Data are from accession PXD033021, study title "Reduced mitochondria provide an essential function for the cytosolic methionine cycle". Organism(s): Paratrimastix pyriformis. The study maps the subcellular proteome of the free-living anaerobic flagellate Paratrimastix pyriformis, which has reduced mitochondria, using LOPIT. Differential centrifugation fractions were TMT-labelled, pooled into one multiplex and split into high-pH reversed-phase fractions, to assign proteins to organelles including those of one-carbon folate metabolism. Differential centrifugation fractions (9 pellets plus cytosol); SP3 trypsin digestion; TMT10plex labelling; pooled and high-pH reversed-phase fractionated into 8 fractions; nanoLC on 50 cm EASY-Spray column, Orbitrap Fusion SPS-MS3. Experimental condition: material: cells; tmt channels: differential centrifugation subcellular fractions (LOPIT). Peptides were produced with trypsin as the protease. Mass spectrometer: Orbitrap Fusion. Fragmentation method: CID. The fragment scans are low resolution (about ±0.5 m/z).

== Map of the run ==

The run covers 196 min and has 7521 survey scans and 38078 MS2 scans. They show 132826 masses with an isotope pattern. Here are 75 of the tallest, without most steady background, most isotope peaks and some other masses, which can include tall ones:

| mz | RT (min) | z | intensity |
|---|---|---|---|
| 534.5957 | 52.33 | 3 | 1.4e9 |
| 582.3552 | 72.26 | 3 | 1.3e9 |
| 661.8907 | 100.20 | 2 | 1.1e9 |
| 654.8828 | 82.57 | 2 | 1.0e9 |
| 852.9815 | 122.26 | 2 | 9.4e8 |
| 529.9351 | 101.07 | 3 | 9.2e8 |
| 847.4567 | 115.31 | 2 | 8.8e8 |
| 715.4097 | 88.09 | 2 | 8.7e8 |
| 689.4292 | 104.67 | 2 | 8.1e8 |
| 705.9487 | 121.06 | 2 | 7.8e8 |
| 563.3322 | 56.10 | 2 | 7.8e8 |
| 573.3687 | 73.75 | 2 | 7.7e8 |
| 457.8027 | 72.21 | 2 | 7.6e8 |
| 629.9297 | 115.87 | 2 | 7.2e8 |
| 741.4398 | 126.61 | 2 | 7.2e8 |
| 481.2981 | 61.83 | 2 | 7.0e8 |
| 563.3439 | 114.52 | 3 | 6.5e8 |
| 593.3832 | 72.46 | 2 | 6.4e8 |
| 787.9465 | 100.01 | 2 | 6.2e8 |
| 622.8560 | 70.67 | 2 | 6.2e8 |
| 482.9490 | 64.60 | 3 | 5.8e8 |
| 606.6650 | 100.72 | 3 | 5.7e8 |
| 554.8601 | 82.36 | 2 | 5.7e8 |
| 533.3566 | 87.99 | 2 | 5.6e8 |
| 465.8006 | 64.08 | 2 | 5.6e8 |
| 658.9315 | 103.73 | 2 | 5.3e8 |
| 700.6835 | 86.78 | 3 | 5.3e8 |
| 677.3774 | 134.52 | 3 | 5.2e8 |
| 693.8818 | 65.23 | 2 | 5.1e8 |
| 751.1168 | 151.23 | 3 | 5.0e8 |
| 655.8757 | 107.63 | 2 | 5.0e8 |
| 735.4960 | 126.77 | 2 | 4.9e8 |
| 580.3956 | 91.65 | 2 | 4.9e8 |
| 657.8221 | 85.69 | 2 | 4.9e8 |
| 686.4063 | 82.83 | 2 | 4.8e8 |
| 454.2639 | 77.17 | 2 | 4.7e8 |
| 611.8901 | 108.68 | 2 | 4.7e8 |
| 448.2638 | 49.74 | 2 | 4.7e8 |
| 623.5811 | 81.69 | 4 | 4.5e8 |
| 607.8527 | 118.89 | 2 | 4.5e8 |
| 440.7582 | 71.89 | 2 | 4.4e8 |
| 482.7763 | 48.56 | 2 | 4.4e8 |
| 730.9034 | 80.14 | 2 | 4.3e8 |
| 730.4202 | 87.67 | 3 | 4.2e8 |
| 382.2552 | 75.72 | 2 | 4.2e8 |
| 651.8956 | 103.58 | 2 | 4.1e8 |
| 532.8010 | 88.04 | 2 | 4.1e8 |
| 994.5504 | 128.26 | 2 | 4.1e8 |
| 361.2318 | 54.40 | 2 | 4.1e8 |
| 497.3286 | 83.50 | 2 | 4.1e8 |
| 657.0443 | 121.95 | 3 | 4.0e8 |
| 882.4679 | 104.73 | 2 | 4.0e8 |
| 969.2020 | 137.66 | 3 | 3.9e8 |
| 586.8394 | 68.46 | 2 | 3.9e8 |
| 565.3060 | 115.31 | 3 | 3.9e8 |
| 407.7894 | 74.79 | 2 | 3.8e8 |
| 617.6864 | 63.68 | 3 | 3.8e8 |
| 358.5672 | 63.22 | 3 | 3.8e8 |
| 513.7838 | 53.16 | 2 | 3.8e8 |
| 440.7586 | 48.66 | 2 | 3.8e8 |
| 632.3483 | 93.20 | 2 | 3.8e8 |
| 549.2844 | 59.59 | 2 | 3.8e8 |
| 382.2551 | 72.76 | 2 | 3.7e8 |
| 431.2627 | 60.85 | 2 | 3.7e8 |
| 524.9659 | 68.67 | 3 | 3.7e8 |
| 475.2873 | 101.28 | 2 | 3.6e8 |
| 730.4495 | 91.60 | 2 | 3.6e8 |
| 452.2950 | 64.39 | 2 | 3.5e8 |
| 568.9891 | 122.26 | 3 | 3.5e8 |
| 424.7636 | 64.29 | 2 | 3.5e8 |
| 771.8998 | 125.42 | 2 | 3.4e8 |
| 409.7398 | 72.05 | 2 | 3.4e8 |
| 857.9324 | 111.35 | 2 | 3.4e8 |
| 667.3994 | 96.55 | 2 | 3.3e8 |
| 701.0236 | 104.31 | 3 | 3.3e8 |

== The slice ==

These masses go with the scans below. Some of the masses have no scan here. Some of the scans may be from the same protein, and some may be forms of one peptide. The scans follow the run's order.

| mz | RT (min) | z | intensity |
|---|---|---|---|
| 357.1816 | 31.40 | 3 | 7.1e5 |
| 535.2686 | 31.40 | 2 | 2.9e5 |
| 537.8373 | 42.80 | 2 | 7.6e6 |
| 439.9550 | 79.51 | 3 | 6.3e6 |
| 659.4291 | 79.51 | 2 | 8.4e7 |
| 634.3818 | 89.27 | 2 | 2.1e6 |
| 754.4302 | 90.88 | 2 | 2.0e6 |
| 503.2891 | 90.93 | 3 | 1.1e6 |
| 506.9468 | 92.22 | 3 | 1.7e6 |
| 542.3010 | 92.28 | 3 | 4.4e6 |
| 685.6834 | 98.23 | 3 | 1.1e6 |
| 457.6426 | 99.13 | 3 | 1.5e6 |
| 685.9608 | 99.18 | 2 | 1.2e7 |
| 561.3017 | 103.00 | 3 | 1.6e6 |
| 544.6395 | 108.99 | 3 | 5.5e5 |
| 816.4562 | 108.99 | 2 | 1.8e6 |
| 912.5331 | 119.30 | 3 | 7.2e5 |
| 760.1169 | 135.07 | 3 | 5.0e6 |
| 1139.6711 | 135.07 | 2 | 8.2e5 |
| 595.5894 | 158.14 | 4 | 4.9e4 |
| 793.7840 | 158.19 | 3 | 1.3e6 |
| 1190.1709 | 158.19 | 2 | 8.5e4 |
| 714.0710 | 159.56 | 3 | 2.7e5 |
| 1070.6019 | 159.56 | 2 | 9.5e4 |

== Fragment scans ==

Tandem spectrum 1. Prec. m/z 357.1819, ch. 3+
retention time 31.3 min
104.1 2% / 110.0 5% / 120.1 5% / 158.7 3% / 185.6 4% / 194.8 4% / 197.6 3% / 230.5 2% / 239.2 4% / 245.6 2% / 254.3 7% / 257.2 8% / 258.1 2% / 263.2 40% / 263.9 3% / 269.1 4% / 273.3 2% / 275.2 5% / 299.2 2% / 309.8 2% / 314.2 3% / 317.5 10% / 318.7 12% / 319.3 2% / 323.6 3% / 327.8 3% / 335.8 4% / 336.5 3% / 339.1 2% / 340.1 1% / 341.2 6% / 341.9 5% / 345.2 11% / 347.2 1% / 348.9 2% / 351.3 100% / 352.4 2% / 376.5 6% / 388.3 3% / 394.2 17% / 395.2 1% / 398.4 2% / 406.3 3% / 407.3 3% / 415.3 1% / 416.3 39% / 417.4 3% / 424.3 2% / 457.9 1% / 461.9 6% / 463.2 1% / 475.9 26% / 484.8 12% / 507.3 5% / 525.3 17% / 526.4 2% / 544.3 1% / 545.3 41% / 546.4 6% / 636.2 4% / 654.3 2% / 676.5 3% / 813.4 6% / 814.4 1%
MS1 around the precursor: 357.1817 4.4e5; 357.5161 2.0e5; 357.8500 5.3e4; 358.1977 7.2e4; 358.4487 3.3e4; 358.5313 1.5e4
Putative peptide: [TMT6plex]-SVEMHHT
Estimated confidence: near certain, 99%
Matched peaks: 110.0 is imm(H), 120.1 is y1, 197.6 is y3++, 239.2 is y2-H2O, 257.2 is y2, 263.2 is y4++, 317.5 is b6+++, 318.7 is y5-H2O++, 327.8 is y5++, 351.3 is precursor-H2O+++, 388.3 is a2, 394.2 is y3, 395.2 is y3 iso1, 416.3 is b2, 417.4 is b2 iso1, 475.9 is b6++, 525.3 is y4, 526.4 is y4 iso1, 545.3 is b3, 546.4 is b3 iso1, 654.3 is y5, 676.5 is b4, 813.4 is b5, 814.4 is b5 iso1

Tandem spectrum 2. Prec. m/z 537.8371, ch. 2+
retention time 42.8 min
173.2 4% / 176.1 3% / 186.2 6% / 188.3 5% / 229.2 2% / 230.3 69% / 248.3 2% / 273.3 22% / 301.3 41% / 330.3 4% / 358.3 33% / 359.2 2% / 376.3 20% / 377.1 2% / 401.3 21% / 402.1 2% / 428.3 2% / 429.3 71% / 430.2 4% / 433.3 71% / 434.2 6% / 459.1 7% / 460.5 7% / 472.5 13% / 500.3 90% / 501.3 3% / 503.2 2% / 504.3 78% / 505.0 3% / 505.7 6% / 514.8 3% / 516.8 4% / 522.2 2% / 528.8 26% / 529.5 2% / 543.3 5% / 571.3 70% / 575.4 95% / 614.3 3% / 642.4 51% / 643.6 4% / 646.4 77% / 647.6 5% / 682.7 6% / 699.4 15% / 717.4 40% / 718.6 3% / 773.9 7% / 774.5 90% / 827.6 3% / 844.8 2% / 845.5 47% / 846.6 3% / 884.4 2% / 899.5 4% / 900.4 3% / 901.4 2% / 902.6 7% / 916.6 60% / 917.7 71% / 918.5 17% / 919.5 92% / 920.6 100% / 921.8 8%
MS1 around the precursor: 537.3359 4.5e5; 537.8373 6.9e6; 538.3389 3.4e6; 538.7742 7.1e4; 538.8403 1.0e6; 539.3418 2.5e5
Putative peptide: [TMT6plex]-AGAAAAGK[TMT6plex]
Estimated confidence: near certain, 99%
Matched peaks: 273.3 is a1, 301.3 is b1, 330.3 is a2, 358.3 is b2, 376.3 is y1, 377.1 is y1 iso1, 401.3 is a3, 429.3 is b3, 430.2 is b3 iso1, 433.3 is y2, 434.2 is y2 iso1, 500.3 is b4, 501.3 is b4 iso1, 504.3 is y3, 528.8 is precursor-H2O++, 543.3 is a5, 571.3 is b5, 575.4 is y4, 642.4 is b6, 643.6 is b6 iso1, 646.4 is y5, 699.4 is b7, 717.4 is y6, 774.5 is y7

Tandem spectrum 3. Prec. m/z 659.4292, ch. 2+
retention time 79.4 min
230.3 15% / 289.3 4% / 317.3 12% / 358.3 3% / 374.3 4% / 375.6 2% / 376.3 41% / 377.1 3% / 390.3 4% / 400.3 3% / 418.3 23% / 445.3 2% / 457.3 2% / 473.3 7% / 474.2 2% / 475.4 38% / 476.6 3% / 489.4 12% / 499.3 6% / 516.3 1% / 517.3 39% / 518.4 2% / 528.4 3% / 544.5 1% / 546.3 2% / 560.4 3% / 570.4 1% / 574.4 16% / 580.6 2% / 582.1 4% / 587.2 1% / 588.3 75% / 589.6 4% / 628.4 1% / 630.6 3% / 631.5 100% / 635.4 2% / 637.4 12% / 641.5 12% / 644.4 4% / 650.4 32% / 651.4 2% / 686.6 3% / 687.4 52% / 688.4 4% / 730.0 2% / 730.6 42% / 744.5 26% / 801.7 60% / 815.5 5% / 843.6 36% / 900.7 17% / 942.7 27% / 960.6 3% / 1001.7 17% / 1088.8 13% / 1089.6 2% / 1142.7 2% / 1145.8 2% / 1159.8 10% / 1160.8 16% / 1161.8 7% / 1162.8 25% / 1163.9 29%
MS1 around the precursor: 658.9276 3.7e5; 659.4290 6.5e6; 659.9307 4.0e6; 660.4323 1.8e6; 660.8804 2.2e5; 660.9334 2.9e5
Putative peptide: [TMT6plex]-STVAVGVVK[TMT6plex]
Estimated confidence: near certain, 99%
Matched peaks: 289.3 is a1, 317.3 is b1, 358.3 is y1-H2O, 376.3 is y1, 390.3 is a2, 400.3 is b2-H2O, 418.3 is b2, 457.3 is y2-H2O, 475.4 is y2, 489.4 is a3, 499.3 is b3-H2O, 517.3 is b3, 518.4 is b3 iso1, 560.4 is a4, 574.4 is y3, 588.3 is b4, 631.5 is y4, 650.4 is precursor-H2O++, 687.4 is b5, 688.4 is b5 iso1, 730.6 is y5, 744.5 is b6, 801.7 is y6, 815.5 is a7, 843.6 is b7, 900.7 is y7, 942.7 is b8, 1001.7 is y8

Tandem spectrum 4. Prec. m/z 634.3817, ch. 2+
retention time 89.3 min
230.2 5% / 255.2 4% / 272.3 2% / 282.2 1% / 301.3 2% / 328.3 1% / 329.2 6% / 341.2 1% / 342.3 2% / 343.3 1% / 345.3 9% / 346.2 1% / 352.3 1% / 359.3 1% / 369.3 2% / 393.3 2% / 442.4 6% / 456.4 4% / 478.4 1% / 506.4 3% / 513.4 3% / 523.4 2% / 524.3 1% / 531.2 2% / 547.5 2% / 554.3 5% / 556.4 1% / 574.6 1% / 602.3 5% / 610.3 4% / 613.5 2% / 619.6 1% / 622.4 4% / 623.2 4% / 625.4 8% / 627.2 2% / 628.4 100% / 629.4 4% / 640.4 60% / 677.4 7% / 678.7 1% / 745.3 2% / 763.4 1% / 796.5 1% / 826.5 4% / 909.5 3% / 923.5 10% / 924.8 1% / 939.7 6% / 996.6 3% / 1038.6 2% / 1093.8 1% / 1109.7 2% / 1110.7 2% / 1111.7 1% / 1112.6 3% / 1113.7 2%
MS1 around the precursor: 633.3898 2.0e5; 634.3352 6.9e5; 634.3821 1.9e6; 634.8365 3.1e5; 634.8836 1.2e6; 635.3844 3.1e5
Putative peptide: [TMT6plex]-VLADPALSPR
Estimated confidence: near certain, 99%
Matched peaks: 255.2 is y2-NH3, 329.2 is b1, 442.4 is b2, 513.4 is b3, 610.3 is b4-H2O, 622.4 is y6-H2O, 625.4 is precursor-H2O++, 628.4 is b4, 629.4 is b4 iso1, 640.4 is y6, 826.5 is y8, 909.5 is b7, 939.7 is y9, 996.6 is b8

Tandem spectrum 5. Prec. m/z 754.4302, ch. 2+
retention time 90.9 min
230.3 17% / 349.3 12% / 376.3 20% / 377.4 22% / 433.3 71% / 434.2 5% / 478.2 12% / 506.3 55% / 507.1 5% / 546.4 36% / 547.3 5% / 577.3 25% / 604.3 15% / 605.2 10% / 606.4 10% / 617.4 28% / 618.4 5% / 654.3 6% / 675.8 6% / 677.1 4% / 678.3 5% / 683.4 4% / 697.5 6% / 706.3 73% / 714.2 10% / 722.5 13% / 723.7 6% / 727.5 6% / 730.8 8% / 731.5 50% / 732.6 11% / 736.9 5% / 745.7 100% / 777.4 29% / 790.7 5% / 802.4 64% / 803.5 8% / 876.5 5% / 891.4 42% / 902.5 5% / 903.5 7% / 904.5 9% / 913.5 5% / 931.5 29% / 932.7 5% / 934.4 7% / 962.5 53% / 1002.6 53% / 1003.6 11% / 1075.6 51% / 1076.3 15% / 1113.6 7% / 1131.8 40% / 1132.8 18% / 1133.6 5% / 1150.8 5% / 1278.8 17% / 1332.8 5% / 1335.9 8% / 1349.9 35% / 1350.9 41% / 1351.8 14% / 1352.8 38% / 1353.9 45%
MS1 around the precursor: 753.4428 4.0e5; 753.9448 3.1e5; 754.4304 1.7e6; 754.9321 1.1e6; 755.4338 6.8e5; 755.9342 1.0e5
Putative peptide: [TMT6plex]-FEAEANAIGK[TMT6plex]
Estimated confidence: near certain, 99%
Matched peaks: 349.3 is a1, 376.3 is y1, 377.4 is b1, 433.3 is y2, 434.2 is y2 iso1, 478.2 is a2, 506.3 is b2, 507.1 is b2 iso1, 546.4 is y3, 547.3 is y3 iso1, 577.3 is b3, 617.4 is y4, 618.4 is y4 iso1, 678.3 is a4, 706.3 is b4, 731.5 is y5, 732.6 is y5 iso1, 745.7 is precursor-H2O++, 777.4 is b5, 802.4 is y6, 803.5 is y6 iso1, 891.4 is b6, 913.5 is y7-H2O, 931.5 is y7, 934.4 is a7, 962.5 is b7, 1002.6 is y8, 1003.6 is y8 iso1, 1075.6 is b8, 1113.6 is y9-H2O, 1131.8 is y9, 1132.8 is y9 iso1

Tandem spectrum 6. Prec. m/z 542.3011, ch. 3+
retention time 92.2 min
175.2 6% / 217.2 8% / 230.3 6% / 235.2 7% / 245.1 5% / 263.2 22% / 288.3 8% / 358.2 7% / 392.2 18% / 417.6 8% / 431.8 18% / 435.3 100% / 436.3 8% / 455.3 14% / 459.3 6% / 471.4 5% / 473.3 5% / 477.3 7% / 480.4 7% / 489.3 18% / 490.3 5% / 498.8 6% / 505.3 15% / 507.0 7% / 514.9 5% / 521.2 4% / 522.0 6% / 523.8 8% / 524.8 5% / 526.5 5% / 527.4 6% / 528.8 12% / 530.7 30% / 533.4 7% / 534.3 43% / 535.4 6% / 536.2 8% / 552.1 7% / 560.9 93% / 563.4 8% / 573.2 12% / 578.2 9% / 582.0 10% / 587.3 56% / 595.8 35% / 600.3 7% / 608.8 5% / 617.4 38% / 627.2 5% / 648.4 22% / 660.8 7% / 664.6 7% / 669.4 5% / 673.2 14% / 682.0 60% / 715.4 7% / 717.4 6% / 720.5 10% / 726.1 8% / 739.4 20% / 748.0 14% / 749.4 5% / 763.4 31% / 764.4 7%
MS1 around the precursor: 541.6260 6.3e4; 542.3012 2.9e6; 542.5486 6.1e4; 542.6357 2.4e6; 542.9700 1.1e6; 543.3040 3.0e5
Putative peptide: FDEIK[TMT6plex]DNVFIR
Estimated confidence: near certain, 99%
Matched peaks: 175.2 is y1, 235.2 is a2, 245.1 is b2-H2O, 263.2 is b2, 288.3 is y2, 392.2 is b3, 431.8 is b5++, 435.3 is y3, 436.3 is y3 iso1, 455.3 is y9+++, 489.3 is b6++, 505.3 is b4, 534.3 is y4, 535.4 is y4 iso1, 560.9 is y7++, 595.8 is b8++, 617.4 is y8++, 648.4 is y5, 669.4 is b9++, 682.0 is y9++, 726.1 is b10++, 739.4 is y10++, 763.4 is y6, 764.4 is y6 iso1

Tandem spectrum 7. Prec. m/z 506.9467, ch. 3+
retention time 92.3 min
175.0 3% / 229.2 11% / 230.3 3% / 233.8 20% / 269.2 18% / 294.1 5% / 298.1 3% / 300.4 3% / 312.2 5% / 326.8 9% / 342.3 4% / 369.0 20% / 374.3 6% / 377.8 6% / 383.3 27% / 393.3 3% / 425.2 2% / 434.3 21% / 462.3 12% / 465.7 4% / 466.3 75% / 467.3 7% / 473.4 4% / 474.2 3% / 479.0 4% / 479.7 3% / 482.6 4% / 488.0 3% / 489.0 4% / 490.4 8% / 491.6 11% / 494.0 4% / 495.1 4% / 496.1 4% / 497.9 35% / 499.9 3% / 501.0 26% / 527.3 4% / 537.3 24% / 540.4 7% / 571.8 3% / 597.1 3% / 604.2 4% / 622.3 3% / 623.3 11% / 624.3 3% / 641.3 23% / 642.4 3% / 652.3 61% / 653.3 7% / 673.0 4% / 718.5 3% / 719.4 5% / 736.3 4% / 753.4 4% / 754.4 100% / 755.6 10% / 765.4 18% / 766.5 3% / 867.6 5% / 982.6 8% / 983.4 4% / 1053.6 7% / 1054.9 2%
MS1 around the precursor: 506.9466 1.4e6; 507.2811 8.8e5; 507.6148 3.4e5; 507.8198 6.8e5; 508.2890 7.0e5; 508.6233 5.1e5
Putative peptide: [TMT6plex]-YFTIIDAPGHR
Estimated confidence: near certain, 99%
Matched peaks: 233.8 is y4++, 269.2 is y5++, 294.1 is y2-H2O, 312.2 is y2, 326.8 is y6++, 383.3 is y7++, 393.3 is b1, 434.3 is b5++, 466.3 is y4, 467.3 is y4 iso1, 490.4 is y9++, 491.6 is b6++, 501.0 is precursor-H2O+++, 527.3 is b7++, 537.3 is y5, 540.4 is b2, 623.3 is b3-H2O, 624.3 is b3-H2O iso1, 641.3 is b3, 642.4 is b3 iso1, 652.3 is y6, 653.3 is y6 iso1, 673.0 is b10++, 754.4 is b4, 755.6 is b4 iso1, 765.4 is y7, 766.5 is y7 iso1, 867.6 is b5, 982.6 is b6, 983.4 is b6 iso1, 1053.6 is b7

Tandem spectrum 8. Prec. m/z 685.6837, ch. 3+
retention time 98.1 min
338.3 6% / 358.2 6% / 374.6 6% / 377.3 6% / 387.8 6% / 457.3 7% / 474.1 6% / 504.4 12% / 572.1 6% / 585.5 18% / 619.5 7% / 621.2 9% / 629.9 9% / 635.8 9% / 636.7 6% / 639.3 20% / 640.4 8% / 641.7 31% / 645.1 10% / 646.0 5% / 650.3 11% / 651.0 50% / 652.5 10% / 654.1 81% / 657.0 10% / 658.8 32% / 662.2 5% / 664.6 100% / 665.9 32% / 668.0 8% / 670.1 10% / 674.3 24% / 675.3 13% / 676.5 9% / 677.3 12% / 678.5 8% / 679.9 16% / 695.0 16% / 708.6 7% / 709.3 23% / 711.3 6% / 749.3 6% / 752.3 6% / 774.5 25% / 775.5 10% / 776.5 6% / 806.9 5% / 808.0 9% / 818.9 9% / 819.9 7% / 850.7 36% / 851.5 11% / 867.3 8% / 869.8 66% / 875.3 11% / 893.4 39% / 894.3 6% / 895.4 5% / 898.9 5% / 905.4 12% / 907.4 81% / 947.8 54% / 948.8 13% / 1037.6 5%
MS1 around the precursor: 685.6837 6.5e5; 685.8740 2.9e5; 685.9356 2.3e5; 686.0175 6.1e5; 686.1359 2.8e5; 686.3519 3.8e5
Putative peptide: [TMT6plex]-FVAQVMIM[Oxidation]NHPGEIHS
Estimated confidence: near certain, 98%
Matched peaks: 377.3 is b1, 621.2 is y6-H2O, 639.3 is y6, 641.7 is y11++, 651.0 is b15+++, 679.9 is precursor-H2O+++, 709.3 is b10++, 774.5 is b5, 775.5 is b5 iso1, 850.7 is b13++, 905.4 is b6, 907.4 is b14++, 1037.6 is y9

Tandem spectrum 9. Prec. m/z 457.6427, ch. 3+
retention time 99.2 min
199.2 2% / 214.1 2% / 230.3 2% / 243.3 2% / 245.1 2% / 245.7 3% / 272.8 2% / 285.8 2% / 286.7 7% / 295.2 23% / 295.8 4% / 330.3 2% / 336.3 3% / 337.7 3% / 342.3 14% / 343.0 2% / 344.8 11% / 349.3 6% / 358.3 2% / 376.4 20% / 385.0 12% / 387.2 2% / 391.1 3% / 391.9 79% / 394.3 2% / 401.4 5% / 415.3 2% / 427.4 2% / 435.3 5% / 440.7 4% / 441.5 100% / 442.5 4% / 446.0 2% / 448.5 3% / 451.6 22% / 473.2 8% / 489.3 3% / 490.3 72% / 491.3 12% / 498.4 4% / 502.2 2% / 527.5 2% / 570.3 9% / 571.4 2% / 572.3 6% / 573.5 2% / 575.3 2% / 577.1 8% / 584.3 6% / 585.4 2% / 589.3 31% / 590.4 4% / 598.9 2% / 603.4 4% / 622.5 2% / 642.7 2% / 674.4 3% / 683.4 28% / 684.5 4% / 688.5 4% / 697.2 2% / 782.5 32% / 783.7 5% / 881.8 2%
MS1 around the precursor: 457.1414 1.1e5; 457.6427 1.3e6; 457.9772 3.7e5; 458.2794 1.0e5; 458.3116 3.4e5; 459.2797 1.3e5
Putative peptide: [TMT6plex]-QVILVVNK[TMT6plex]
Estimated confidence: near certain, 99%
Matched peaks: 295.2 is y3++, 342.3 is b4++, 344.8 is y4++, 376.4 is y1, 391.9 is b5++, 401.4 is y5++, 441.5 is b6++, 451.6 is precursor-H2O+++, 473.2 is y2-NH3, 490.3 is y2, 491.3 is y2 iso1, 570.3 is b3, 572.3 is y3-NH3, 589.3 is y3, 590.4 is y3 iso1, 683.4 is b4, 684.5 is b4 iso1, 688.5 is y4, 782.5 is b5, 783.7 is b5 iso1

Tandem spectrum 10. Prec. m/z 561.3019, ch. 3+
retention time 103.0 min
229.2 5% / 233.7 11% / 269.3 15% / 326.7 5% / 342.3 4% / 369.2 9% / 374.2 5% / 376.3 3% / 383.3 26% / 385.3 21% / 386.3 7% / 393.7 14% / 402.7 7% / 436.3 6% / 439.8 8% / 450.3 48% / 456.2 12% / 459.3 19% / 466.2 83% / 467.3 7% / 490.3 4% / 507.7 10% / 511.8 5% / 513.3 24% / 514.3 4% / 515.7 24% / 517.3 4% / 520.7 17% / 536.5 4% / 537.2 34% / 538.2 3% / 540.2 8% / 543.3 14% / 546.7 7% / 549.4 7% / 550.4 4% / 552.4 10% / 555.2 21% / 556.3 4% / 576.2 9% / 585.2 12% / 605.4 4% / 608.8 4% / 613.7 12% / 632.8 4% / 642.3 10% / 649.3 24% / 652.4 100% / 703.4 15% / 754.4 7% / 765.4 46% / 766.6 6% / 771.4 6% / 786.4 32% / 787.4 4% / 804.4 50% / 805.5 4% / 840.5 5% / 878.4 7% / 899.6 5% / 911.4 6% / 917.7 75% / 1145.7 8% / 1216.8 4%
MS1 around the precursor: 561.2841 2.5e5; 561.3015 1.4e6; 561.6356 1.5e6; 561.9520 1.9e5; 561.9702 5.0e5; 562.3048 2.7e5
Compared with scan 7, this peptide measures about 163.07 Da heavier. The peaks in common include that scan's y4++, y5, y5++, y6, y6++, y7, y7++ and y9++. Shifted by that mass, divided by the ion's charge: that scan's b2 to 703.4 (b3 here), b3 to 804.4 (b4 here), b4 to 917.7 (b5 here), b5++ to 515.7 (b6++ here), b6 to 1145.7 (b7 here).
Putative peptide: [TMT6plex]-YYFTIIDAPGHR
Estimated confidence: near certain, 99%
Matched peaks: 233.7 is y4++, 269.3 is y5++, 326.7 is y6++, 369.2 is y3, 383.3 is y7++, 439.8 is y8++, 459.3 is b5++, 466.2 is y4, 467.3 is y4 iso1, 490.3 is y9++, 515.7 is b6++, 537.2 is y5, 538.2 is y5 iso1, 608.8 is b8++, 652.4 is y6, 703.4 is b3, 754.4 is b11++, 765.4 is y7, 786.4 is b4-H2O, 787.4 is b4-H2O iso1, 804.4 is b4, 805.5 is b4 iso1, 878.4 is y8, 899.6 is b5-H2O, 917.7 is b5, 1145.7 is b7, 1216.8 is b8

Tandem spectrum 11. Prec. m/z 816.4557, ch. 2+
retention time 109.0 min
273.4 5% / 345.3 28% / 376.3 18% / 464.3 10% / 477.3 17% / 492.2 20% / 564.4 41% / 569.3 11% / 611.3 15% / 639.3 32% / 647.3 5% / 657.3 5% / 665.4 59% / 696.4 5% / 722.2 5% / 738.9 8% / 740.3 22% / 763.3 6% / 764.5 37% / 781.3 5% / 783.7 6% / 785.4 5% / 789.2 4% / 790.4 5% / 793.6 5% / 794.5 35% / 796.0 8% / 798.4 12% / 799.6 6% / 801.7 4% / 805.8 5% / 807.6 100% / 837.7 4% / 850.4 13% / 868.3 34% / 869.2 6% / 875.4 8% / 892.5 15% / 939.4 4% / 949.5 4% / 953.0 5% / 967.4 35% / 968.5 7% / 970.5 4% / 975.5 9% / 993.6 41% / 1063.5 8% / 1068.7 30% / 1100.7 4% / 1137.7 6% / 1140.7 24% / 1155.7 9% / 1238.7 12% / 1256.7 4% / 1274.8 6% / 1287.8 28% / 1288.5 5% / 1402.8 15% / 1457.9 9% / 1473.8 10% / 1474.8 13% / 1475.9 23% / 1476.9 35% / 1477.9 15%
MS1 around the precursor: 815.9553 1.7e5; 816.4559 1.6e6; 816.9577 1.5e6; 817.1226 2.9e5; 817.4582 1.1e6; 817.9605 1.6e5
Putative peptide: [TMT6plex]-DFFTQVTSTK[TMT6plex]
Estimated confidence: near certain, 99%
Matched peaks: 345.3 is b1, 376.3 is y1, 464.3 is a2, 477.3 is y2, 492.2 is b2, 564.4 is y3, 611.3 is a3, 639.3 is b3, 647.3 is y4-H2O, 665.4 is y4, 722.2 is b4-H2O, 740.3 is b4, 764.5 is y5, 807.6 is precursor-H2O++, 850.4 is b5-H2O, 868.3 is b5, 869.2 is b5 iso1, 875.4 is y6-NH3, 892.5 is y6, 949.5 is b6-H2O, 967.4 is b6, 968.5 is b6 iso1, 975.5 is y7-H2O, 993.6 is y7, 1068.7 is b7, 1137.7 is b8-H2O, 1140.7 is y8, 1155.7 is b8, 1238.7 is b9-H2O, 1256.7 is b9, 1287.8 is y9

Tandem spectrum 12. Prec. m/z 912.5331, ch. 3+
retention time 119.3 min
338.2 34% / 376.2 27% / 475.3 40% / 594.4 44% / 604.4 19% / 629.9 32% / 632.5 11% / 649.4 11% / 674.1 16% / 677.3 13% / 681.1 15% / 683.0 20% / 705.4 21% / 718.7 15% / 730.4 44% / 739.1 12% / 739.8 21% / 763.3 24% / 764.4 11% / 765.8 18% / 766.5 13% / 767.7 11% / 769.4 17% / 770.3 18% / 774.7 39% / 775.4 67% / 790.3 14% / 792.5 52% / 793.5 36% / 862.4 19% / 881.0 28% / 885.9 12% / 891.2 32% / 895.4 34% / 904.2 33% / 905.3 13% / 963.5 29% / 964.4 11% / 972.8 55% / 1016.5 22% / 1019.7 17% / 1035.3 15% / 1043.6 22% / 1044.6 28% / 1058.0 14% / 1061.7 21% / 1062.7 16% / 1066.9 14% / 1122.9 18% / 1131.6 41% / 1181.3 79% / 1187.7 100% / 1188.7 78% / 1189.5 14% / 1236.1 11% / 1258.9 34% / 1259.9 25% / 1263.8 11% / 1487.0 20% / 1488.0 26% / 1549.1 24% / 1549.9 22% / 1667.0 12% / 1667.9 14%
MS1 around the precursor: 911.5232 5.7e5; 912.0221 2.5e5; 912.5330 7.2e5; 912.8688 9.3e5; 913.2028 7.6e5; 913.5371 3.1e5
Putative peptide: VETGILRPGQVITIAPANLSTEVK[TMT6plex]
Estimated confidence: near certain, 99%
Matched peaks: 376.2 is y1, 475.3 is y2, 594.4 is y9++, 604.4 is y3, 629.9 is y10++, 632.5 is b12++, 674.1 is b13-H2O++, 683.0 is b13++, 705.4 is y4, 730.4 is b14-H2O++, 739.8 is b14++, 769.4 is b7, 774.7 is b15++, 792.5 is y5, 972.8 is b19++, 1016.5 is b20++, 1019.7 is y7, 1066.9 is b21++, 1131.6 is b22++, 1187.7 is y9, 1188.7 is y9 iso1, 1258.9 is y10, 1259.9 is y10 iso1, 1263.8 is b12, 1549.1 is b15, 1549.9 is b15 iso1, 1667.0 is y14-H2O

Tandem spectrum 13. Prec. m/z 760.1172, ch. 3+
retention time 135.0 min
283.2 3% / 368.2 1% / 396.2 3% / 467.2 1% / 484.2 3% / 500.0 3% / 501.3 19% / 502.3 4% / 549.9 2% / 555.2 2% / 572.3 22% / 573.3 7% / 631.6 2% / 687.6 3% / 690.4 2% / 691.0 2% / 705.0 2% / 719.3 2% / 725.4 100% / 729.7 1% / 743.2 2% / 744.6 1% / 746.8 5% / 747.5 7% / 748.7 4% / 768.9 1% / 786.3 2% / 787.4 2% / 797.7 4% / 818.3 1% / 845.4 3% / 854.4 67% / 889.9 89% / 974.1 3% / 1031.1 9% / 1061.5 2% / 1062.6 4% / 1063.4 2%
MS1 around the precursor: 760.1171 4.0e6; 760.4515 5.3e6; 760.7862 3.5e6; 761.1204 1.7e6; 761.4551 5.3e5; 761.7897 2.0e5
Putative peptide: [TMT6plex]-VETGILRPGQVITIAPANLS
Estimated confidence: very likely, 90%
Matched peaks: 484.2 is y5-NH3, 501.3 is y5, 502.3 is y5 iso1, 572.3 is y6, 573.3 is y6 iso1, 747.5 is b12++, 786.3 is y8, 797.7 is b13++, 854.4 is b14++, 889.9 is b15++, 1031.1 is b18++

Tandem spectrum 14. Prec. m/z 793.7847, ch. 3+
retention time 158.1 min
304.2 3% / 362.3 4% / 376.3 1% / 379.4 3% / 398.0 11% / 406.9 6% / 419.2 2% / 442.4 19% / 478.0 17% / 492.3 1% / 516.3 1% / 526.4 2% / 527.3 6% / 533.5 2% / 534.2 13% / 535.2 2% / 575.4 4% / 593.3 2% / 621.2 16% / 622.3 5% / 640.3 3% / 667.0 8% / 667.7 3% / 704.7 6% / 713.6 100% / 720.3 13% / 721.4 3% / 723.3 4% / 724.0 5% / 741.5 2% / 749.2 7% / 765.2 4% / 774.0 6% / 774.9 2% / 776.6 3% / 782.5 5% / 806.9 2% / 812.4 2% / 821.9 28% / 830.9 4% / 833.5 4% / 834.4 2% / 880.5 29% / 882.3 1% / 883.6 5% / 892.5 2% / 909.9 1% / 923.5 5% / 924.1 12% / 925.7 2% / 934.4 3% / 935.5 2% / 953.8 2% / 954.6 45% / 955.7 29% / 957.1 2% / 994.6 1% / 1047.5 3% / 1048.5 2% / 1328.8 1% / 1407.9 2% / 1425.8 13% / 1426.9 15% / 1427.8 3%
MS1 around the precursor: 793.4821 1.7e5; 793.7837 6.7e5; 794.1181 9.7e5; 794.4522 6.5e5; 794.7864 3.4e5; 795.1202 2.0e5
Putative peptide: [TMT6plex]-SPLLTAAAPPLALTLVSDDER
Estimated confidence: near certain, 99%
Matched peaks: 304.2 is y2, 419.2 is y3, 442.4 is b7++, 478.0 is b8++, 527.3 is b3, 534.2 is y4, 535.2 is y4 iso1, 621.2 is y5, 622.3 is y5 iso1, 640.3 is b4, 667.0 is b12++, 713.6 is y13++, 720.3 is y6, 721.4 is y6 iso1, 741.5 is b5, 749.2 is y14++, 774.0 is b14++, 812.4 is b6, 821.9 is b15-H2O++ or b15-NH3++, 833.5 is y7, 834.4 is y7 iso1, 880.5 is b16++, 883.6 is b7, 934.4 is y8, 935.5 is y8 iso1, 954.6 is b8, 955.7 is b8 iso1, 1047.5 is y9, 1048.5 is y9 iso1, 1328.8 is y12, 1425.8 is y13

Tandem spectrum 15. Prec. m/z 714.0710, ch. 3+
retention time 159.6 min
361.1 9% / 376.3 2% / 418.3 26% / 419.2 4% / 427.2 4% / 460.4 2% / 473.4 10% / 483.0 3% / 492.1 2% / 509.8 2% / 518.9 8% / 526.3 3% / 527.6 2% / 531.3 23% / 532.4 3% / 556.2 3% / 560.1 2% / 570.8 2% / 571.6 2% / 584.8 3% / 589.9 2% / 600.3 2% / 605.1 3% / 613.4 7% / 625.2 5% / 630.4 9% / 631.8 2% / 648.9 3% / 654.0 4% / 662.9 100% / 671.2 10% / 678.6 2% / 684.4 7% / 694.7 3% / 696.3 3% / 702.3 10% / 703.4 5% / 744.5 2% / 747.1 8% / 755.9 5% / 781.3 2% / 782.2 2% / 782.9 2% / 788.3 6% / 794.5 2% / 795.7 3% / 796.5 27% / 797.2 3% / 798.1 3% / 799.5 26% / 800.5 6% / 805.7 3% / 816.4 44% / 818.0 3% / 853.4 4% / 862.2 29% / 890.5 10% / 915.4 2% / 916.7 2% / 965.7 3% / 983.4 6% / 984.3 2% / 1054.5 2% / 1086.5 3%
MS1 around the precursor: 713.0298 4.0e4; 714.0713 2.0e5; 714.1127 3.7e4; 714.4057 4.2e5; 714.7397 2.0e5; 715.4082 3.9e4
Putative peptide: [TMT6plex]-VLEIDPSAGNVVSVLGWR
Estimated confidence: near certain, 99%
Matched peaks: 361.1 is y2, 418.3 is y3, 419.2 is y3 iso1, 531.3 is y4, 532.4 is y4 iso1, 630.4 is y5, 662.9 is b11++, 671.2 is y13++, 684.4 is b4, 747.1 is b13-H2O++, 755.9 is b13++, 796.5 is b14-H2O++, 799.5 is b5, 800.5 is b5 iso1, 816.4 is y7, 862.2 is b15++, 890.5 is b16++, 1054.5 is b8, 1086.5 is y10

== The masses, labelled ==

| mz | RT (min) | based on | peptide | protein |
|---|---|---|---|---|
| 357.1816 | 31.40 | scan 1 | [TMT6plex]-SVEMHHT | Elongation factor 1-alpha (A0ABQ8UB07) |
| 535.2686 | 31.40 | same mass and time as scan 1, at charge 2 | [TMT6plex]-SVEMHHT | Elongation factor 1-alpha (A0ABQ8UB07) |
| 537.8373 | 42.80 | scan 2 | [TMT6plex]-AGAAAAGK[TMT6plex] | Elongation factor 1-alpha (A0ABQ8UB07) |
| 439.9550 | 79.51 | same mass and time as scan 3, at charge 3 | [TMT6plex]-STVAVGVVK[TMT6plex] | Elongation factor 1-alpha (A0ABQ8UB07) |
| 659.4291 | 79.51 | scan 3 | [TMT6plex]-STVAVGVVK[TMT6plex] | Elongation factor 1-alpha (A0ABQ8UB07) |
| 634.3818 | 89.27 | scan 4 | [TMT6plex]-VLADPALSPR | Uncharacterized protein (A0ABQ8UA62) |
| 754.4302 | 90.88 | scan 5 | [TMT6plex]-FEAEANAIGK[TMT6plex] | Elongation factor 1-alpha (A0ABQ8UB07) |
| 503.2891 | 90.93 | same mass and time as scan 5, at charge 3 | [TMT6plex]-FEAEANAIGK[TMT6plex] | Elongation factor 1-alpha (A0ABQ8UB07) |
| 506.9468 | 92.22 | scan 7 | [TMT6plex]-YFTIIDAPGHR | Elongation factor 1-alpha (A0ABQ8UB07) |
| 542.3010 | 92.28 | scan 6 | FDEIK[TMT6plex]DNVFIR | Elongation factor 1-alpha (A0ABQ8UB07) |
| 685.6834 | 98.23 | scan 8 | [TMT6plex]-FVAQVMIM[Oxidation]NHPGEIHS | Elongation factor 1-alpha (A0ABQ8UB07) |
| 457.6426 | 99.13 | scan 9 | [TMT6plex]-QVILVVNK[TMT6plex] | Elongation factor 1-alpha (A0ABQ8UB07) |
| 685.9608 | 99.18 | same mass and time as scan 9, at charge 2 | [TMT6plex]-QVILVVNK[TMT6plex] | Elongation factor 1-alpha (A0ABQ8UB07) |
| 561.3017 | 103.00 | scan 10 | [TMT6plex]-YYFTIIDAPGHR | Elongation factor 1-alpha (A0ABQ8UB07) |
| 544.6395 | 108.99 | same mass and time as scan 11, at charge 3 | [TMT6plex]-DFFTQVTSTK[TMT6plex] | Uncharacterized protein (A0ABQ8UA62) |
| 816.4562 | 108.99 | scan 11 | [TMT6plex]-DFFTQVTSTK[TMT6plex] | Uncharacterized protein (A0ABQ8UA62) |
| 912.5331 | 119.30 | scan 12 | VETGILRPGQVITIAPANLSTEVK[TMT6plex] | Elongation factor 1-alpha (A0ABQ8UB07) |
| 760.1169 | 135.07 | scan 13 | [TMT6plex]-VETGILRPGQVITIAPANLS | Elongation factor 1-alpha (A0ABQ8UB07) |
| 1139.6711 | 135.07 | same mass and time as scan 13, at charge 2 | [TMT6plex]-VETGILRPGQVITIAPANLS | Elongation factor 1-alpha (A0ABQ8UB07) |
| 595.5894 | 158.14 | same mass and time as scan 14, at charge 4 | [TMT6plex]-SPLLTAAAPPLALTLVSDDER | Uncharacterized protein (A0ABQ8UA62) |
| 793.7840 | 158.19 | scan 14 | [TMT6plex]-SPLLTAAAPPLALTLVSDDER | Uncharacterized protein (A0ABQ8UA62) |
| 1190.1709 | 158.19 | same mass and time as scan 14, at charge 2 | [TMT6plex]-SPLLTAAAPPLALTLVSDDER | Uncharacterized protein (A0ABQ8UA62) |
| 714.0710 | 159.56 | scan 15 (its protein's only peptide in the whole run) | [TMT6plex]-VLEIDPSAGNVVSVLGWR | Uncharacterized protein (A0ABQ8UNN1) (rests on one peptide) |
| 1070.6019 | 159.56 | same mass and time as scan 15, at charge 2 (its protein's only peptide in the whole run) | [TMT6plex]-VLEIDPSAGNVVSVLGWR | Uncharacterized protein (A0ABQ8UNN1) (rests on one peptide) |

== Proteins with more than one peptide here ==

- Scans 1, 2, 3, 5, 6, 7, 8, 9, 10, 12 and 13: 11 peptides of Elongation factor 1-alpha (PAPYR_8223, A0ABQ8UB07). These scans cover residues 42-51, 85-96, 147-154, 175-185, 263-293, 336-351, 427-435 and 445-452 of its 455 residues.
- Scans 4, 11 and 14: 3 peptides of Uncharacterized protein (PAPYR_8634, A0ABQ8UA62). These scans cover residues 58-67, 325-334 and 562-582 of its 911 residues.